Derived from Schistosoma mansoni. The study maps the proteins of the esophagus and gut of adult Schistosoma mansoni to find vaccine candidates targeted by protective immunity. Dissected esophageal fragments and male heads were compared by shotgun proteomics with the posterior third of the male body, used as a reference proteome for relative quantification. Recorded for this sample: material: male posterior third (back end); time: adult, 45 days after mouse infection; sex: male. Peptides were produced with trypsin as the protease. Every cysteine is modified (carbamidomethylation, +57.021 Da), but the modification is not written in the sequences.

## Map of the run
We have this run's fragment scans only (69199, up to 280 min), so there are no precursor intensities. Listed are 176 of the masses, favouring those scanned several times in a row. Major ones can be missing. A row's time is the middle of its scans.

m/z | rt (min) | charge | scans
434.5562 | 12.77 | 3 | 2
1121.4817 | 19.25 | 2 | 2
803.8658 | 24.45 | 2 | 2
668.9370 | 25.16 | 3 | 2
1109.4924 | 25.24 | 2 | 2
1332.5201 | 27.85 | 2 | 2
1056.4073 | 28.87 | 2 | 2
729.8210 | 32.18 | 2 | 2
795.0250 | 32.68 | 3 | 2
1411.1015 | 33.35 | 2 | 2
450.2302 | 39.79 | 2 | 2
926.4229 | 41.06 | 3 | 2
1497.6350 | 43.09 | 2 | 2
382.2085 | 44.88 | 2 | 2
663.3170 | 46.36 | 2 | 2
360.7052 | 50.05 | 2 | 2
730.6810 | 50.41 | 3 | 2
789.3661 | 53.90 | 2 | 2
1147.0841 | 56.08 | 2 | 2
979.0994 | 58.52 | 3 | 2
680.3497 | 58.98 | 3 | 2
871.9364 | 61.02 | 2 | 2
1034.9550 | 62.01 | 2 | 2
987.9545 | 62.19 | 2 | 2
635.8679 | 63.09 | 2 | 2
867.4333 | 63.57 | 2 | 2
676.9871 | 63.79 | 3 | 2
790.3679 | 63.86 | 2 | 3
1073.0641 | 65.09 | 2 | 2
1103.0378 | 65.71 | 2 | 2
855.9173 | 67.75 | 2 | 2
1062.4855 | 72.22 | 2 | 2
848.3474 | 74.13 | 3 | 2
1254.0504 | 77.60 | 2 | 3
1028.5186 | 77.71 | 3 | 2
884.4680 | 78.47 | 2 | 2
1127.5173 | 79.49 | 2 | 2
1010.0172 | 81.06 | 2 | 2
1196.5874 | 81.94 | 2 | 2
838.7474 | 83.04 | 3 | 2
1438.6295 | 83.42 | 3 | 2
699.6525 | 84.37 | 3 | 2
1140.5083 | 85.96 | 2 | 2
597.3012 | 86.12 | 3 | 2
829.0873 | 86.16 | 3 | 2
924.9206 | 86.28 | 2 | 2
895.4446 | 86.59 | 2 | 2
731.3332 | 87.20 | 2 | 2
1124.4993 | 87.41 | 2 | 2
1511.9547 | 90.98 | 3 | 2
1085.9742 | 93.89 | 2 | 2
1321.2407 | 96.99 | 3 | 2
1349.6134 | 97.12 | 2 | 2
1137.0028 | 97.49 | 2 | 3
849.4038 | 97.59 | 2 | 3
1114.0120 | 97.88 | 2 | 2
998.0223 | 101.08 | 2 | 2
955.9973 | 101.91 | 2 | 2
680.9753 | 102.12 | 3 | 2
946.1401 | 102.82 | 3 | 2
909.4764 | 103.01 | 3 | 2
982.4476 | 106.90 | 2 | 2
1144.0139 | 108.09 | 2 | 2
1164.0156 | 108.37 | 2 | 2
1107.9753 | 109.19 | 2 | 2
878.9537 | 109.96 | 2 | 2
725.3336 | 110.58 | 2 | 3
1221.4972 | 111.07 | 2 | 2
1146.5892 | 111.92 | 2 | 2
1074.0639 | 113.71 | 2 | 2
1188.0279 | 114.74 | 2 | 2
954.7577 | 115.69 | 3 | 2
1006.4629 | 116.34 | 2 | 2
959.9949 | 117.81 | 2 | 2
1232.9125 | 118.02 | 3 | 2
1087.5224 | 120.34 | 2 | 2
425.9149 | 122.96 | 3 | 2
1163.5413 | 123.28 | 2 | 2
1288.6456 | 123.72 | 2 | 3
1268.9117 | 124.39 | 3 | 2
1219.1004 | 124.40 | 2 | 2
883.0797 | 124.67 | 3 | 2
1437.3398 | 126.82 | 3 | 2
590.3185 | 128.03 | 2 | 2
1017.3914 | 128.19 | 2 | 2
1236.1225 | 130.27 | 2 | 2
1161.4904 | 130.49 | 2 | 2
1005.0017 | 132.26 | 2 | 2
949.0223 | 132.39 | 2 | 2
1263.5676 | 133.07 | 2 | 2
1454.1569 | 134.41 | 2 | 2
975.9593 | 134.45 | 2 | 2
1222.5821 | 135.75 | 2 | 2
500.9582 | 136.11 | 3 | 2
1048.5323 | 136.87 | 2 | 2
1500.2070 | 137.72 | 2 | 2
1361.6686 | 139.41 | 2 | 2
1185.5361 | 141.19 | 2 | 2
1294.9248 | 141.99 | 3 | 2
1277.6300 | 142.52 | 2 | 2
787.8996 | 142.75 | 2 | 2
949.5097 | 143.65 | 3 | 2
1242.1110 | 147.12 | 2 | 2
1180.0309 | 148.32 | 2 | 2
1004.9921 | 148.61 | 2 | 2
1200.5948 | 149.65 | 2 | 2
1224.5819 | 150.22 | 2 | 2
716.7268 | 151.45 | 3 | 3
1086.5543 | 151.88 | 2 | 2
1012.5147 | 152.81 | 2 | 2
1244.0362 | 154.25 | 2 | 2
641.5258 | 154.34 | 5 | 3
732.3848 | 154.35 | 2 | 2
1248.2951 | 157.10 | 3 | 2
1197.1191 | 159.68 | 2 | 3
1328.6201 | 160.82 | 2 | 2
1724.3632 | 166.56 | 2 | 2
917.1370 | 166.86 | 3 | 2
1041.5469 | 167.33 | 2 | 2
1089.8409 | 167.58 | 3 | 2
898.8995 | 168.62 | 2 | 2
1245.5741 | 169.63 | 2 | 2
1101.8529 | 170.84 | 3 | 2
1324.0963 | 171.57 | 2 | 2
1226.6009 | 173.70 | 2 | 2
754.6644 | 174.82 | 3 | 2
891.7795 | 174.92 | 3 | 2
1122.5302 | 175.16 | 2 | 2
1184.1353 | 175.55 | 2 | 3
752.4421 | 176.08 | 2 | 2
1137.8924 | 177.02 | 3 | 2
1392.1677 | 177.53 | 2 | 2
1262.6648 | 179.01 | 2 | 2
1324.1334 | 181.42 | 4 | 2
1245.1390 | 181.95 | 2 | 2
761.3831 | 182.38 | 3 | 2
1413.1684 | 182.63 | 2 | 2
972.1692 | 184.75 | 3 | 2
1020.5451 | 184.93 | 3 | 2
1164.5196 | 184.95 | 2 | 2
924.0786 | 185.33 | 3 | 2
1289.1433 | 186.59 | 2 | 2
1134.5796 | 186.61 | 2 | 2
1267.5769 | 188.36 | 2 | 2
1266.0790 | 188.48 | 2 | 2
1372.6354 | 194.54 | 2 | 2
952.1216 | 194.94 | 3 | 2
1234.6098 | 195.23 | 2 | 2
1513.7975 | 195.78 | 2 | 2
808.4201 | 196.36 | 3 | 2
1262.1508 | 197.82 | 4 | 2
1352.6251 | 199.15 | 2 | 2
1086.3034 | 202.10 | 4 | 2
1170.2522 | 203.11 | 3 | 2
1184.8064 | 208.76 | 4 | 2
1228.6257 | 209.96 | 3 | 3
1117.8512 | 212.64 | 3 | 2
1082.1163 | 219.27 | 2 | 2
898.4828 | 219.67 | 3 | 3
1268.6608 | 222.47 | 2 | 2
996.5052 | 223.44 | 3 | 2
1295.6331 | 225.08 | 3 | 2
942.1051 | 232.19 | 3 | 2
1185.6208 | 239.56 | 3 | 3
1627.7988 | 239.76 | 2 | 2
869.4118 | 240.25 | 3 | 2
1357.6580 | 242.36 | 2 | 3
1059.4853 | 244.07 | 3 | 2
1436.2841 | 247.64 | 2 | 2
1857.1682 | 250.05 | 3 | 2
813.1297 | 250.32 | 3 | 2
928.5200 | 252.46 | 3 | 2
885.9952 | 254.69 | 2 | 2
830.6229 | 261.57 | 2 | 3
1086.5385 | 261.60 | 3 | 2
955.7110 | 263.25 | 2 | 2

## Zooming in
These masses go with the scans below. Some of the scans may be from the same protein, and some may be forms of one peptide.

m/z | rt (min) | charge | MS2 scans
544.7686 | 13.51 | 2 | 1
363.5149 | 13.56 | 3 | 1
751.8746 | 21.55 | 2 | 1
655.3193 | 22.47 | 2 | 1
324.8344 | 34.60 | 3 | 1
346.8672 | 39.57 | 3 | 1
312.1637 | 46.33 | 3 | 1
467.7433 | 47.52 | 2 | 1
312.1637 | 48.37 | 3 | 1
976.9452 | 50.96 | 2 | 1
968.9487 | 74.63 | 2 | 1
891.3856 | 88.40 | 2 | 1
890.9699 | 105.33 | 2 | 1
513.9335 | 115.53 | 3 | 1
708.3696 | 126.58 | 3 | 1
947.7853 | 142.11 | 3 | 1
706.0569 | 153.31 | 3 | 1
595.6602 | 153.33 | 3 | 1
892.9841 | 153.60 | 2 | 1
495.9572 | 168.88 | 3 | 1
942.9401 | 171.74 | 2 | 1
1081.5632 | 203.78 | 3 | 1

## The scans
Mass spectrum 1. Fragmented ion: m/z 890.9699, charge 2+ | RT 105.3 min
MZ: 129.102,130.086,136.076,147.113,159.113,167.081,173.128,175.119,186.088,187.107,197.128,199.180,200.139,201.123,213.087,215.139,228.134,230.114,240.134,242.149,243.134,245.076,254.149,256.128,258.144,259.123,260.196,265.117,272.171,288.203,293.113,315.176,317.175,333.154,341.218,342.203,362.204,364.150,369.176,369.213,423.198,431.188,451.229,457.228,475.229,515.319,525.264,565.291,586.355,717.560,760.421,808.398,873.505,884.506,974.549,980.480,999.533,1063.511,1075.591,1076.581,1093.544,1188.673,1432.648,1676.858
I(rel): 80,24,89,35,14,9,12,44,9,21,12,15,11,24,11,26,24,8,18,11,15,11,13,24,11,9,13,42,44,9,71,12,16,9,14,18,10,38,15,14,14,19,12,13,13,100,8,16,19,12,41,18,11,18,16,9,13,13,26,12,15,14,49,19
Assigned peaks: y1 = 147.113 | y2 = 260.196 | y5 = 515.319 | y6 = 586.355 | y8 = 760.421 | y9 = 873.505 | y10 = 974.549 | y11 = 1075.591 | y12 = 1188.673 | b2 = 293.113 | b3 = 364.150 | y1-H2O = 129.102 | y1-NH3 = 130.086 | a2 = 265.117 | int. AGT = 230.114 | int. SAP = 256.128 | int. PSAI = 369.213 | imm(Y) = 136.076
Likeliest peptide: YEAAGTLTTLSSAPSAIK (confidence 99%)

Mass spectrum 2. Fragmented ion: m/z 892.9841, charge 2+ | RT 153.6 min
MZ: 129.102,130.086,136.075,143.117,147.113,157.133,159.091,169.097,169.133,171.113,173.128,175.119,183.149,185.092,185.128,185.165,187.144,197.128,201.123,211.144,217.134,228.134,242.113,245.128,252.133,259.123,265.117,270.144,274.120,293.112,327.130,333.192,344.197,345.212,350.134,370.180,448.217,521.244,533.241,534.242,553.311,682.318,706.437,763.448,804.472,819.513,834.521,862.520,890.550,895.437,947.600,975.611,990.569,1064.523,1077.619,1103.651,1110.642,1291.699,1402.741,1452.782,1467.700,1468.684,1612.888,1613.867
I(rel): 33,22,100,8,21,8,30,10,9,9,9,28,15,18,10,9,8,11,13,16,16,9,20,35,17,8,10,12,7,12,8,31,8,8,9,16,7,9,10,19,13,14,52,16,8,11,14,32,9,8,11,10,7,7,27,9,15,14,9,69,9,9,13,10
Assigned peaks: y1 = 147.113 | y2 = 333.192 | y3 = 448.217 | y5 = 682.318 | b5 = 553.311 | b7 = 763.448 | b8 = 862.520 | b9 = 975.611 | b10 = 1103.651 | b13 = 1452.782 | y1-H2O = 129.102 | y1-NH3 = 130.086 | a8 = 834.521 | a9 = 947.600 | int. SFD = 350.134 | imm(W) = 159.091
Likeliest peptide: RPEGIPLVLQSFDWK (confidence 99%)

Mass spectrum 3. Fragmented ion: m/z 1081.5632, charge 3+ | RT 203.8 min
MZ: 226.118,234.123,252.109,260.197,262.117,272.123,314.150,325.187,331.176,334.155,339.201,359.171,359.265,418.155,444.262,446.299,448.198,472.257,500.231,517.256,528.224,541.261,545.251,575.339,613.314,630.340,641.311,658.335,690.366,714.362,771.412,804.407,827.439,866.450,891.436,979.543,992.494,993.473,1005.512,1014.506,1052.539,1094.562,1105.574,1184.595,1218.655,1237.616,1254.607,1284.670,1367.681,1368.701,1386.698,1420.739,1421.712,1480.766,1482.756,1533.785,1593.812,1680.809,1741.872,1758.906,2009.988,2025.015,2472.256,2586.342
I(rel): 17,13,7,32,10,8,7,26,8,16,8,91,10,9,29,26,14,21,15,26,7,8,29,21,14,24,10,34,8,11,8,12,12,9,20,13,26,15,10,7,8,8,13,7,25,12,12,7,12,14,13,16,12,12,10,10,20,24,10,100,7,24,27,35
Assigned peaks: y2 = 260.197 | y3 = 359.265 | y4 = 446.299 | y5 = 575.339 | y6 = 690.366 | y7 = 804.407 | y8 = 891.436 | y9 = 992.494 | y10 = 1105.574 | y11 = 1218.655 | y14 = 1533.785 | y16 = 1758.906 | y18 = 2009.988 | y18^2 = 1005.512 | y22 = 2472.256 | b3 = 325.187 | b4 = 472.257 | b5 = 658.335 | b6 = 771.412 | b17 = 2025.015 | y16-NH3 = 1741.872 | y23-NH3^2 = 1284.670 | b5-NH3 = 641.311 | a4 = 444.262 | a5 = 630.340 | int. PQ = 226.118 | int. NF-CO = 234.123 | int. NH = 252.109 | int. NF = 262.117 | int. FW = 334.155 | int. PQL = 339.201 | int. PNF = 359.171 | int. TSND = 418.155 | int. NFW = 448.198 | int. PQLSD = 541.261 | int. PNFW = 545.251
Likeliest peptide: IPNFWLTTFINHPQLSDLLTSNDESVLK (confidence 99%)

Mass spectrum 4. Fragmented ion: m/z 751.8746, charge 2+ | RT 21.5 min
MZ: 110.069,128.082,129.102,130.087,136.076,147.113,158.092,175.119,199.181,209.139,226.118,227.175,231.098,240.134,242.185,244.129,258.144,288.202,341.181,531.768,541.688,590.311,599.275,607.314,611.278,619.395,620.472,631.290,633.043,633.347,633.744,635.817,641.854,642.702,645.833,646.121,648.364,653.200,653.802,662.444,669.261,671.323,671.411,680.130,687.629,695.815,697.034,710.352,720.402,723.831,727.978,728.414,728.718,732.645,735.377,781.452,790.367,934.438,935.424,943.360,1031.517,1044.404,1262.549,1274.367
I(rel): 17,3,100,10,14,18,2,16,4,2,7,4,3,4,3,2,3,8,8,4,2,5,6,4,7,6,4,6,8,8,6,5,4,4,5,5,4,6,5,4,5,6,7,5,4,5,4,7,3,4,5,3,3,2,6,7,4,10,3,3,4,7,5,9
Assigned peaks: y1 = 147.113 | y7 = 790.367 | y9 = 1031.517 | y11^2 = 631.290 | b2 = 242.185 | y1-H2O = 129.102 | y1-NH3 = 130.087
Likeliest peptide: LKDDLQNSNDNVK (confidence 90%)

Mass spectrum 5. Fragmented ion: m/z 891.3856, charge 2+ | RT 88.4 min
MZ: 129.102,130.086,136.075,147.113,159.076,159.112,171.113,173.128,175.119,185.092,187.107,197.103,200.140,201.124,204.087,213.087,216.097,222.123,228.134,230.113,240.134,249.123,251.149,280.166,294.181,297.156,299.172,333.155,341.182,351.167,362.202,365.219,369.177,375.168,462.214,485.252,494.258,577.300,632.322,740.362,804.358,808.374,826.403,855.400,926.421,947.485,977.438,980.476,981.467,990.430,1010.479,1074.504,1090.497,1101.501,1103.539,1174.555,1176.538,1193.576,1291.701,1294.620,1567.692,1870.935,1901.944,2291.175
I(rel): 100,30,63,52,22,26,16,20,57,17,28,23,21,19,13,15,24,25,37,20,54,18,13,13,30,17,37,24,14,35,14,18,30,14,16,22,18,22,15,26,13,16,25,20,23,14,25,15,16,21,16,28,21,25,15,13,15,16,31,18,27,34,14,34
Assigned peaks: -
Likeliest peptide: none found

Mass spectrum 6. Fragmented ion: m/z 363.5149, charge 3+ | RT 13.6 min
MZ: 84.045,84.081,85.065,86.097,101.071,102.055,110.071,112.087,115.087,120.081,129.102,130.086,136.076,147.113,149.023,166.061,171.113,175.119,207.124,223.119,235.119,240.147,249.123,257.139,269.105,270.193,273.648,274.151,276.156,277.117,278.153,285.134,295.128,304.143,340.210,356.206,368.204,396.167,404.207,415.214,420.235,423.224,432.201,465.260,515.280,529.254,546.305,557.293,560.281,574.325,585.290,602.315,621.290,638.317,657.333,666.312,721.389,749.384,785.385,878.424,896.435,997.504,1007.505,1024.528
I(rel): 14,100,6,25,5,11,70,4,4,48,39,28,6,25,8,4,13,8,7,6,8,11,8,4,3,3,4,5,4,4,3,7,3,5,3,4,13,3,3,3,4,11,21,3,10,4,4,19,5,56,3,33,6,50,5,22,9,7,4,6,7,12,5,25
Assigned peaks: y1 = 147.113 | y2 = 276.156 | y3 = 423.224 | y4 = 560.281 | y5 = 657.333 | y6 = 785.385 | b2 = 304.143 | b3 = 432.201 | b4 = 529.254 | b5 = 666.312 | y1-H2O = 129.102 | y1-NH3 = 130.086 | b2-CH4SO = 240.147 | b3-CH4SO = 368.204 | b5-CH4SO = 602.315 | b6-CH4SO = 749.384 | b7-CH4SO = 878.424 | a3 = 404.207 | a5 = 638.317 | imm(E-H2O) = 84.045 | imm(K-NH3) = 84.081 | imm(Q) = 101.071 | imm(E) = 102.055 | imm(H) = 110.071 | imm(R-NH3) = 112.087 | imm(F) = 120.081
Likeliest peptide: M[Oxidation]RQPHFEK (confidence 99%)

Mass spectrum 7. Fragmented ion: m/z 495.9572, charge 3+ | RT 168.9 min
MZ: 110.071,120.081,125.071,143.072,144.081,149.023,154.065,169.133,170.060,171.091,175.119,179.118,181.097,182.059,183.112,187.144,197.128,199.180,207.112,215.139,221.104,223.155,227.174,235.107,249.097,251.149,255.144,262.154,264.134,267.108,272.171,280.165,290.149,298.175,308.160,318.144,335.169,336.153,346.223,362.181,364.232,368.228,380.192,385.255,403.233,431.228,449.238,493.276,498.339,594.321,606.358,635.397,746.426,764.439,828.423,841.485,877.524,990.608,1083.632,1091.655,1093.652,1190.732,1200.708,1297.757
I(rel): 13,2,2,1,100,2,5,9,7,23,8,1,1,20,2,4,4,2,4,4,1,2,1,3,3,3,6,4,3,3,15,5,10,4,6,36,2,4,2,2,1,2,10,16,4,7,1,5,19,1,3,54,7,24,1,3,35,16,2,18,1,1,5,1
Assigned peaks: -
Likeliest peptide: none found

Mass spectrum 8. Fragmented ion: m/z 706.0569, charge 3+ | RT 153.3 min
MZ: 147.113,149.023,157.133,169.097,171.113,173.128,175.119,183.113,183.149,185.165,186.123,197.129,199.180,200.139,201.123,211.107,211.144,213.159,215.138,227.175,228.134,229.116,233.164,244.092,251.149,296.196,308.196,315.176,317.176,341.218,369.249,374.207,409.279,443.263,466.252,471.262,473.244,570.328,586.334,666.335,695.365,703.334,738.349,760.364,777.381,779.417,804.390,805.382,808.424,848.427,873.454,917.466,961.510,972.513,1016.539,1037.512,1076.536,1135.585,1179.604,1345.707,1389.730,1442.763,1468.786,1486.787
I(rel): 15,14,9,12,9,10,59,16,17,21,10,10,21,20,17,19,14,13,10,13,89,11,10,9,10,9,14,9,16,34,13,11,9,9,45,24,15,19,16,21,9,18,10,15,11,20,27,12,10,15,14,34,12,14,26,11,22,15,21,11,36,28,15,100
Assigned peaks: -
Likeliest peptide: none found

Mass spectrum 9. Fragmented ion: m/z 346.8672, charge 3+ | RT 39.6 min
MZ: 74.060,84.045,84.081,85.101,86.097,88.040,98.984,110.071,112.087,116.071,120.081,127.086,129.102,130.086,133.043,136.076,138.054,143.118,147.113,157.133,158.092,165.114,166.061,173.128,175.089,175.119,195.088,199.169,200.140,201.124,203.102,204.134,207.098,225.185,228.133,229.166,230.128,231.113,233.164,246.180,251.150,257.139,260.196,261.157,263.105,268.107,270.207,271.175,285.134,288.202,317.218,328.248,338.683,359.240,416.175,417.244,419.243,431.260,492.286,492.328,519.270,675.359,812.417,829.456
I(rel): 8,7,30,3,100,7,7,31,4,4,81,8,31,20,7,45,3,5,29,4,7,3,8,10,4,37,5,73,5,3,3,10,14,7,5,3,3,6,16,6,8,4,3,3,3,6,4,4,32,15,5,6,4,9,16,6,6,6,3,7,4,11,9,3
Assigned peaks: y1 = 175.119 | y2 = 288.202 | y3 = 359.240 | y4 = 519.270 | y6 = 675.359 | y7 = 812.417 | y1-NH3 = 158.092 | y2-NH3 = 271.175 | imm(L/I) = 86.097 | imm(H) = 110.071 | imm(R-NH3) = 112.087 | imm(C(cam)) = 133.043
Likeliest peptide: LLHGVCALR (confidence 99%)

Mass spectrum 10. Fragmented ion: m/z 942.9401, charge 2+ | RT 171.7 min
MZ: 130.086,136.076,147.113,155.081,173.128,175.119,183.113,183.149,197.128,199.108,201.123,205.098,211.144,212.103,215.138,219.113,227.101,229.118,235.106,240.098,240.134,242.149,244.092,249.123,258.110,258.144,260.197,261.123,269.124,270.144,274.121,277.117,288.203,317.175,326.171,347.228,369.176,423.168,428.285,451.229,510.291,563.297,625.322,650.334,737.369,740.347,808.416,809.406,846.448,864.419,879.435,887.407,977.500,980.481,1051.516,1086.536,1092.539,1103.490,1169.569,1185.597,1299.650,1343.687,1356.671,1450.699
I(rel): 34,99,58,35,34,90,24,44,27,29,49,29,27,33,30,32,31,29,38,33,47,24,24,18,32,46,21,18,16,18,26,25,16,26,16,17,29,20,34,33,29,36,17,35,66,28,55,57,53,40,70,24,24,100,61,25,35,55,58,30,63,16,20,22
Assigned peaks: y1 = 147.113 | y2 = 260.197 | y3 = 347.228 | y4 = 510.291 | y5 = 625.322 | y6 = 740.347 | y7 = 887.407 | y9 = 1103.490 | y1-NH3 = 130.086 | imm(Y) = 136.076
Likeliest peptide: GTFGAFSISEFDDYSLK picked at isotope +1 (confidence 99%)

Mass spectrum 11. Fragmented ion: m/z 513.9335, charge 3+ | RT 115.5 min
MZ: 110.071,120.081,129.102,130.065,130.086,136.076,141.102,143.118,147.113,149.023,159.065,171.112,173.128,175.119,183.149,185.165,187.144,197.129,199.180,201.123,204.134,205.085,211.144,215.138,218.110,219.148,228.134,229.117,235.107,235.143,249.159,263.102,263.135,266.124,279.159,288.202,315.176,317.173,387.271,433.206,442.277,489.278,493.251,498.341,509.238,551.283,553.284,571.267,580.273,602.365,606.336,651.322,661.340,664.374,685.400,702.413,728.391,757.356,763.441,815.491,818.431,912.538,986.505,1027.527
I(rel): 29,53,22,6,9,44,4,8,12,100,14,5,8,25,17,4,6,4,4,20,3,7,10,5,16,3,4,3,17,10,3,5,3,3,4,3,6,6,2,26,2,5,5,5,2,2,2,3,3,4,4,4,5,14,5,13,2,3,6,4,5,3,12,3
Assigned peaks: -
Likeliest peptide: not identified

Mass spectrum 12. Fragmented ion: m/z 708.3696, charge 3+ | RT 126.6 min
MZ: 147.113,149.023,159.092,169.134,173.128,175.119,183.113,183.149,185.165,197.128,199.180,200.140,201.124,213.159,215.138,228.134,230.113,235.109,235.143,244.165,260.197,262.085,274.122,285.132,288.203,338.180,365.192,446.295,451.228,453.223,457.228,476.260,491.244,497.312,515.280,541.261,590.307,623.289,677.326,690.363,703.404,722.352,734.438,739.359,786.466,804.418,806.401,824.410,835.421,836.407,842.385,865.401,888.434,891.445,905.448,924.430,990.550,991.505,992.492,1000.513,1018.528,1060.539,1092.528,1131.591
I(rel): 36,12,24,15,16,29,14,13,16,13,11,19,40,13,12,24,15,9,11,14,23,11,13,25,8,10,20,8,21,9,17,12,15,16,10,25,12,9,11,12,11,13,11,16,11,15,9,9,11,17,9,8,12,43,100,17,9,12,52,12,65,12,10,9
Compared with scan 3, the neutral mass is about 1119.58 Da lighter. Shared peaks include that scan's y2, y4, y6, y7, y8 and y9. Shifted by that mass: scan 3's b17 to 905.448 (b8 here).
Assigned peaks: y1 = 147.113 | y2 = 260.197 | y4 = 446.295 | y6 = 690.363 | y7 = 804.418 | y8 = 891.445 | y9 = 992.492 | b2 = 228.134 | b3 = 365.192 | b5 = 590.307 | b8 = 905.448 | b8^2 = 453.223 | b9 = 1018.528 | y4-NH3^2 = 215.138 | b8-NH3 = 888.434 | b9-H2O = 1000.513 | a2 = 200.140 | int. LS-CO = 173.128 | int. LS-H2O = 183.113 | int. VL-CO = 185.165 | int. LS = 201.124 | int. VL = 213.159 | int. HPQL = 476.260 | int. PQLSD = 541.261
Likeliest peptide: INHPQLSDLLTSNDESVLK (confidence 99%)

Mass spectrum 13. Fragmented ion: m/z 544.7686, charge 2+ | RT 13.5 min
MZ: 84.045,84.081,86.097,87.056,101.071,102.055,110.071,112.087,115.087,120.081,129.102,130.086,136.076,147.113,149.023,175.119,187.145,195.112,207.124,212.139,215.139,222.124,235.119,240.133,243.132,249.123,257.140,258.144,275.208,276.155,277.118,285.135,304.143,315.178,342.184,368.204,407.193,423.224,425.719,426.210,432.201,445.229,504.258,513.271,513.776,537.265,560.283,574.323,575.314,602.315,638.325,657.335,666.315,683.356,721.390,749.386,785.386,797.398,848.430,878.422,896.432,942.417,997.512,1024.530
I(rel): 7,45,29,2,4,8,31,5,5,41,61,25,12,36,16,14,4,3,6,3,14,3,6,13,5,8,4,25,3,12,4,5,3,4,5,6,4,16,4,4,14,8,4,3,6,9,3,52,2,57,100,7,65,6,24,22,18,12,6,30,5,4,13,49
The same neutral mass as scan 6, at another charge and at about the same time. The peaks in common include scan 6's b3, b5, y1, y2, y3, y4, y5 and y6.
Assigned peaks: y1 = 147.113 | y2 = 276.155 | y3 = 423.224 | y4 = 560.283 | y5 = 657.335 | y6 = 785.386 | b2 = 304.143 | b3 = 432.201 | b5 = 666.315 | b6^2 = 407.193 | b7 = 942.417 | y1-H2O = 129.102 | y1-NH3 = 130.086 | y2-H2O = 258.144 | b3-CH4SO = 368.204 | b5-CH4SO = 602.315 | b6-CH4SO = 749.386 | b7-CH4SO = 878.422 | imm(E-H2O) = 84.045 | imm(K-NH3) = 84.081 | imm(Q) = 101.071 | imm(E) = 102.055 | imm(H) = 110.071 | imm(R-NH3) = 112.087 | imm(F) = 120.081
Likeliest peptide: M[Oxidation]RQPHFEK (confidence 99%)

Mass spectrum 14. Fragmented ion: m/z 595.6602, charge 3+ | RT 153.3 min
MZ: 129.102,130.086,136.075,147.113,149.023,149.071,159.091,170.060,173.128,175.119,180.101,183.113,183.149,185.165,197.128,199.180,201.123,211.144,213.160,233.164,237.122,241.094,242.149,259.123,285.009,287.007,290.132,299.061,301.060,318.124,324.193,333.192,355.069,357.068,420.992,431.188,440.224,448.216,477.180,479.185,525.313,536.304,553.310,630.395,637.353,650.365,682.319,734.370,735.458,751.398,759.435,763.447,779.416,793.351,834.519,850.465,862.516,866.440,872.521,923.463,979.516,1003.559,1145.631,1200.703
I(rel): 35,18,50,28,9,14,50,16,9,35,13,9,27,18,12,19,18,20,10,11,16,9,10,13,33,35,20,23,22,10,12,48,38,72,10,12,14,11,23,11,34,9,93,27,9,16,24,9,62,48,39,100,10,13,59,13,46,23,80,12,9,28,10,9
The same neutral mass as scan 2, in a different charge state and at about the same time. Recurring here: that scan's b5, b7, b8, y1, y2, y3 and y5.
Assigned peaks: y1 = 147.113 | y2 = 333.192 | y3 = 448.216 | y5 = 682.319 | y7 = 923.463 | b4 = 440.224 | b5 = 553.310 | b6 = 650.365 | b7 = 763.447 | b8 = 862.516 | y1-H2O = 129.102 | y1-NH3 = 130.086 | y3-NH3 = 431.188 | y6-NH3 = 793.351 | a5 = 525.313 | a8 = 834.519 | imm(W) = 159.091
Likeliest peptide: RPEGIPLVLQSFDWK (confidence 99%)

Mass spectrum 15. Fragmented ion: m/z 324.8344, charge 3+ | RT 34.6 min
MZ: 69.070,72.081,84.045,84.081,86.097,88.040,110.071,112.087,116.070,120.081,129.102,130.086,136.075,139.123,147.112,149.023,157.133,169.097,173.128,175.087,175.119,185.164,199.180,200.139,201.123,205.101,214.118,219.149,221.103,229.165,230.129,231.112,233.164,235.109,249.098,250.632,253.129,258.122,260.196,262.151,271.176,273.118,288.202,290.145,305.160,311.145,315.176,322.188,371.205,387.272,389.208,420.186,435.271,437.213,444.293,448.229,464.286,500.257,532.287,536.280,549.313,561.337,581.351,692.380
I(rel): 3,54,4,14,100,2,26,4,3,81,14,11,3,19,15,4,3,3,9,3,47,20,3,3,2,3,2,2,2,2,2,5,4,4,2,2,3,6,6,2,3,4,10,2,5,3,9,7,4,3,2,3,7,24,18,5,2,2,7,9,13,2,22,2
Assigned peaks: y1 = 175.119 | y2 = 288.202 | y3 = 387.272 | y4 = 444.293 | y5 = 581.351 | y2-NH3 = 271.176 | y6-H2O = 692.380 | a2 = 235.109 | imm(V) = 72.081 | imm(E-H2O) = 84.045 | imm(L/I) = 86.097 | imm(D) = 88.040 | imm(H) = 110.071 | imm(R-NH3) = 112.087 | imm(F) = 120.081
Likeliest peptide: FDEHGVLR (confidence 99%)

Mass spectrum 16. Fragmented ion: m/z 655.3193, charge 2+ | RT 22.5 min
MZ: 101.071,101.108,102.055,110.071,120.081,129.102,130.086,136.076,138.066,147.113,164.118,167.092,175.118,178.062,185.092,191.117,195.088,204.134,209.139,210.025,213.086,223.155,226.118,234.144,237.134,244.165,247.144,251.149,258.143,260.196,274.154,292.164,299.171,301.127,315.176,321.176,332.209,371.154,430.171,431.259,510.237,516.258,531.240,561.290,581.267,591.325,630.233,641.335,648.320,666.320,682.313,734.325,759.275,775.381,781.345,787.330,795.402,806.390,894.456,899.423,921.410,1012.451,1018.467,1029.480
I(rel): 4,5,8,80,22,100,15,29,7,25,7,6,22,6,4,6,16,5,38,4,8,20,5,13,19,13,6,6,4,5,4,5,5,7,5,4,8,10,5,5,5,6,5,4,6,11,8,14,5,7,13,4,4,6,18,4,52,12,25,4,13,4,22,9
Assigned peaks: y1 = 147.113 | y2 = 260.196 | y5 = 561.290 | y6 = 648.320 | y8 = 806.390 | y10 = 1018.467 | b2 = 292.164 | b9 = 921.410 | y1-H2O = 129.102 | y1-NH3 = 130.086 | b2-H2O = 274.154 | a1 = 101.108 | imm(E) = 102.055 | imm(Y) = 136.076
Likeliest peptide: KYPDGTSGDEIK (confidence 99%)

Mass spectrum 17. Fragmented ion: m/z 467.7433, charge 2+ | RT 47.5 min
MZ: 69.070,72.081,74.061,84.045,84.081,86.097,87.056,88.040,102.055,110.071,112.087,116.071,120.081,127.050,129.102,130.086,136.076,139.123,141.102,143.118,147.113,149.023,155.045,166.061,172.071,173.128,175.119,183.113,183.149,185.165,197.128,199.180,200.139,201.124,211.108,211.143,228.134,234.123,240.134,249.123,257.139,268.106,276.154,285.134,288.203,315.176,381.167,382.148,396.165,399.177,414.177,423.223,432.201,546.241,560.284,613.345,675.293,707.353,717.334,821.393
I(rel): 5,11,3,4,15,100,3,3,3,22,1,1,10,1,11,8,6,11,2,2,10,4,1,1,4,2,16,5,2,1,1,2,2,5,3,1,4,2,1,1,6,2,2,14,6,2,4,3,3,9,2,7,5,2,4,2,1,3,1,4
Assigned peaks: y1 = 147.113 | y2 = 276.154 | y3 = 423.223 | y4 = 560.284 | y5 = 707.353 | y6 = 821.393 | b2 = 228.134 | y1-H2O = 129.102 | y1-NH3 = 130.086 | b2-NH3 = 211.108 | a2 = 200.139 | int. FH-CO = 257.139 | int. FH = 285.134 | int. HFE-H2O = 396.165 | int. NFH = 399.177 | int. HFE = 414.177 | int. FHF = 432.201 | int. NFHF = 546.241 | imm(E-H2O) = 84.045 | imm(K-NH3) = 84.081 | imm(L/I) = 86.097 | imm(N) = 87.056 | imm(E) = 102.055 | imm(H) = 110.071 | imm(F) = 120.081
Likeliest peptide: INFHFEK (confidence 99%)

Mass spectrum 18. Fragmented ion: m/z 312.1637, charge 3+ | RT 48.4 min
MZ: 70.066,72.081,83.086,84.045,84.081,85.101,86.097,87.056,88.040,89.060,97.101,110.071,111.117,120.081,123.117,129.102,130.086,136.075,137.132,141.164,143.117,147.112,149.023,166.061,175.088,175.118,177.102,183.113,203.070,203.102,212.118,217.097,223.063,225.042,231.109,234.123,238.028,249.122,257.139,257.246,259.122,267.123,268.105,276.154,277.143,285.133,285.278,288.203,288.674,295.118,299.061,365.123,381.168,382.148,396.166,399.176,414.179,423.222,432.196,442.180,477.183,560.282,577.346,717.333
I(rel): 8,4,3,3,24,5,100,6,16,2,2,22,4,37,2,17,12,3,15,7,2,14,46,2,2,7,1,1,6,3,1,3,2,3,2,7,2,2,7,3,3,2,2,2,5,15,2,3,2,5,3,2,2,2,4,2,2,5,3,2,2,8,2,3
The same neutral mass as scan 17, at another charge. Recurring here: scan 17's y1, y2, y3 and y4.
Assigned peaks: y1 = 147.112 | y2 = 276.154 | y3 = 423.222 | y3^2 = 212.118 | y4 = 560.282 | y1-H2O = 129.102 | y1-NH3 = 130.086 | int. FH-CO = 257.139 | int. FH = 285.133 | int. HFE-H2O = 396.166 | int. NFH = 399.176 | int. HFE = 414.179 | imm(E-H2O) = 84.045 | imm(K-NH3) = 84.081 | imm(L/I) = 86.097 | imm(N) = 87.056 | imm(H) = 110.071 | imm(F) = 120.081
Likeliest peptide: INFHFEK (confidence 90%)

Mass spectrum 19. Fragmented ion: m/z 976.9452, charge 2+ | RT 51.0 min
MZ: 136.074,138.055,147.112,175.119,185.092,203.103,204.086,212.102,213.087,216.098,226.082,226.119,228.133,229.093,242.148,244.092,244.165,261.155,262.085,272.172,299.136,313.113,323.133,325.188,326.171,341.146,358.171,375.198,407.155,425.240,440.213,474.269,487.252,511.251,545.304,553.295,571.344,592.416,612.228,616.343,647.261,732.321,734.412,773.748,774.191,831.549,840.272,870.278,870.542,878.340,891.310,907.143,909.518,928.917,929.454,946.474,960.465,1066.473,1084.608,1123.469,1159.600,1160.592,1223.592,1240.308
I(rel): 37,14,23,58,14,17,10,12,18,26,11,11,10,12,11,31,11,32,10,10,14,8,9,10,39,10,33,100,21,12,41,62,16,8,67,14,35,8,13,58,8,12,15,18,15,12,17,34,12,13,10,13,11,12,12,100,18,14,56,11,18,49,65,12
Assigned peaks: y1 = 147.112 | y2 = 261.155 | y3 = 375.198 | y4 = 474.269 | y5 = 545.304 | y6 = 616.343 | y9 = 946.474 | y11 = 1159.600 | b2 = 203.103 | b6 = 647.261 | y3-NH3 = 358.171 | y9-NH3 = 929.454 | b2-H2O = 185.092 | b3-H2O = 299.136 | b8-NH3 = 891.310 | int. AAV = 242.148
Likeliest peptide: TTNESNM[Oxidation]NVGCLAAVNNK (confidence 99%)

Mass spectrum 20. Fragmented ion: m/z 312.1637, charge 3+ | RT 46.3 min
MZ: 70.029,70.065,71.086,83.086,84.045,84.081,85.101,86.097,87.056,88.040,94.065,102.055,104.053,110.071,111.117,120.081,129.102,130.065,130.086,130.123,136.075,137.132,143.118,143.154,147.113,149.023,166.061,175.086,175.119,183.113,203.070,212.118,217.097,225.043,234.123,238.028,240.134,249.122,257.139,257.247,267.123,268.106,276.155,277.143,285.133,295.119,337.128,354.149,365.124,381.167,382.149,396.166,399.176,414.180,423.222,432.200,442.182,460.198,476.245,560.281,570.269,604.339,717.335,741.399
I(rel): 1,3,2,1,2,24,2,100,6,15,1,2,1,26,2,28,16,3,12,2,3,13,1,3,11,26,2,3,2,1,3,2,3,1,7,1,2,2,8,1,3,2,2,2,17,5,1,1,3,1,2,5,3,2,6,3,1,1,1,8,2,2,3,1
The same precursor as scan 18, but 2 min earlier. The peaks in common include that scan's y1, y2, y3, y3^2 and y4.
Assigned peaks: y1 = 147.113 | y2 = 276.155 | y3 = 423.222 | y3^2 = 212.118 | y4 = 560.281 | y1-H2O = 129.102 | y1-NH3 = 130.086 | int. FH-CO = 257.139 | int. FH = 285.133 | int. HFE-H2O = 396.166 | int. NFH = 399.176 | int. HFE = 414.180 | int. FHF = 432.200 | imm(E-H2O) = 84.045 | imm(K-NH3) = 84.081 | imm(L/I) = 86.097 | imm(N) = 87.056 | imm(E) = 102.055 | imm(H) = 110.071 | imm(F) = 120.081
Likeliest peptide: INFHFEK (confidence 95%)

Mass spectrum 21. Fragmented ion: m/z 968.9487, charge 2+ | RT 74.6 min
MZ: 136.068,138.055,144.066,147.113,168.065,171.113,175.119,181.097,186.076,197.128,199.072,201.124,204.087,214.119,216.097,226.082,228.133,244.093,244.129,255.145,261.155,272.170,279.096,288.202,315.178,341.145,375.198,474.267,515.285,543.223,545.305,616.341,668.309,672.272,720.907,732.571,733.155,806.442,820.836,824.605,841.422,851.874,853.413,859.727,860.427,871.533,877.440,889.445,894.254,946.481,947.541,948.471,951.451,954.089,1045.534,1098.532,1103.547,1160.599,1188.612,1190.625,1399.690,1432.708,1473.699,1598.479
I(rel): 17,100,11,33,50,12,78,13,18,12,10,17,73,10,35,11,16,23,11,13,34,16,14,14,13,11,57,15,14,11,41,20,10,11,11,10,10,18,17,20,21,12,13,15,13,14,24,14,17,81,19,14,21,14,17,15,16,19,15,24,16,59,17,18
Relative to scan 19, this peptide measures about 15.99 Da lighter. The peaks in common include scan 19's y1, y2, y3, y4, y5, y6 and y9.
Assigned peaks: y1 = 147.113 | y2 = 261.155 | y3 = 375.198 | y4 = 474.267 | y5 = 545.305 | y6 = 616.341 | y8 = 889.445 | y9 = 946.481 | y10 = 1045.534 | y2-NH3 = 244.129 | y14-H2O = 1473.699
Likeliest peptide: TTNESNMNVGCLAAVNNK (confidence 95%)

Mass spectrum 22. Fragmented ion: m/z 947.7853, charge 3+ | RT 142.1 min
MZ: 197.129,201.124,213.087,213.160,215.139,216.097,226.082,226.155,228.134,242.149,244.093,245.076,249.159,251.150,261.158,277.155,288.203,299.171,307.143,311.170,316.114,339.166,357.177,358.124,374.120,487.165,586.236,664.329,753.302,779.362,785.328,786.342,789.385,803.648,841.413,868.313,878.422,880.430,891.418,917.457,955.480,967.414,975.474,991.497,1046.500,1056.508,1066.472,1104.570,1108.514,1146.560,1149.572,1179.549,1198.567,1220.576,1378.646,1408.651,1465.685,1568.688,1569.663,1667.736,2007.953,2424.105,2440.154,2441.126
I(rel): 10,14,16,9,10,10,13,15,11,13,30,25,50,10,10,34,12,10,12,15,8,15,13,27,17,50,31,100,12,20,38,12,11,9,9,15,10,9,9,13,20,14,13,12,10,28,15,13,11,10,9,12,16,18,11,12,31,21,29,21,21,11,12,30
Assigned peaks: y11 = 1408.651 | y12 = 1568.688 | y13 = 1667.736 | y17 = 2007.953 | b2 = 277.155 | a2 = 249.159
Likeliest peptide: LYIQGGSNGGLLVCACCNQRPDLFK picked at isotope +1 (confidence 25%) or TLERDDSICPSKLM[Oxidation]NFSQSVDGTPK (confidence 20%) or another sequence or form (confidence 55%)
Different peptides fit this precursor.

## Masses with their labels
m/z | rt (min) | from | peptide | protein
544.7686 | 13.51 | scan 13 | M[Oxidation]RQPHFEK | Set, putative (G4LY72)
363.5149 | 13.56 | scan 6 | M[Oxidation]RQPHFEK | Set, putative (G4LY72)
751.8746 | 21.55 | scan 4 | LKDDLQNSNDNVK | Coatomer subunit beta (A0A3Q0KKR9)
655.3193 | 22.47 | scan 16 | KYPDGTSGDEIK | Tetraspanin (A0A5K4FD80)
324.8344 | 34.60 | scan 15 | FDEHGVLR | phosphoenolpyruvate carboxykinase (GTP) (G4V721)
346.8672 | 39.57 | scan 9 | LLHGVCALR | Venom allergen-like (VAL) 11 protein (G4VC56)
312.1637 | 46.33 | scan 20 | INFHFEK | Set, putative (G4LY72)
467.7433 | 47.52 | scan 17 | INFHFEK | Set, putative (G4LY72)
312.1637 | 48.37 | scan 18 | INFHFEK | Set, putative (G4LY72)
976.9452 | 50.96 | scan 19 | TTNESNM[Oxidation]NVGCLAAVNNK | Tetraspanin (A0A5K4FD80)
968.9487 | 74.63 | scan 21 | TTNESNMNVGCLAAVNNK | Tetraspanin (A0A5K4FD80)
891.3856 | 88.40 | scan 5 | unlabelled | -
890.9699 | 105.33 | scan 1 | YEAAGTLTTLSSAPSAIK | Coatomer subunit beta (A0A3Q0KKR9)
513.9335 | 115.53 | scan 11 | unlabelled | -
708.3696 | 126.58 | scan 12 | INHPQLSDLLTSNDESVLK | Set, putative (G4LY72)
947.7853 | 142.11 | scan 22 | LYIQGGSNGGLLVCACCNQRPDLFK picked at isotope +1 (only a guess) | Prolyl endopeptidase (W8GKU3), if the peptide is right
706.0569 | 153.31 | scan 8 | unlabelled | -
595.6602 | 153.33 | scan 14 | RPEGIPLVLQSFDWK | phosphoenolpyruvate carboxykinase (GTP) (G4V721)
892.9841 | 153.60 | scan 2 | RPEGIPLVLQSFDWK | phosphoenolpyruvate carboxykinase (GTP) (G4V721)
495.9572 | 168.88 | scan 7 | unlabelled | -
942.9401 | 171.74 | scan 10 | GTFGAFSISEFDDYSLK picked at isotope +1 | Tetraspanin (A0A5K4FD80)
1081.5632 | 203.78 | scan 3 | IPNFWLTTFINHPQLSDLLTSNDESVLK | Set, putative (G4LY72)

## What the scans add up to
- Scans 1 and 4: 2 peptides of Coatomer subunit beta (A0A3Q0KKR9). These scans cover residues 25-37 and 261-278 of its 1048 residues.
- Scans 2, 14 and 15: 2 peptides of phosphoenolpyruvate carboxykinase (GTP) (G4V721). These scans cover residues 320-327 and 442-456 of its 626 residues.
- Scans 3, 6, 12, 13, 17, 18 and 20: 4 peptides of Set, putative (G4LY72). These scans cover residues 58-65, 73-100 and 119-125 of its 254 residues.
- Scans 10, 16, 19 and 21: 3 peptides of Tetraspanin (A0A5K4FD80). These scans cover residues 143-159, 191-202 and 236-253 of its 295 residues.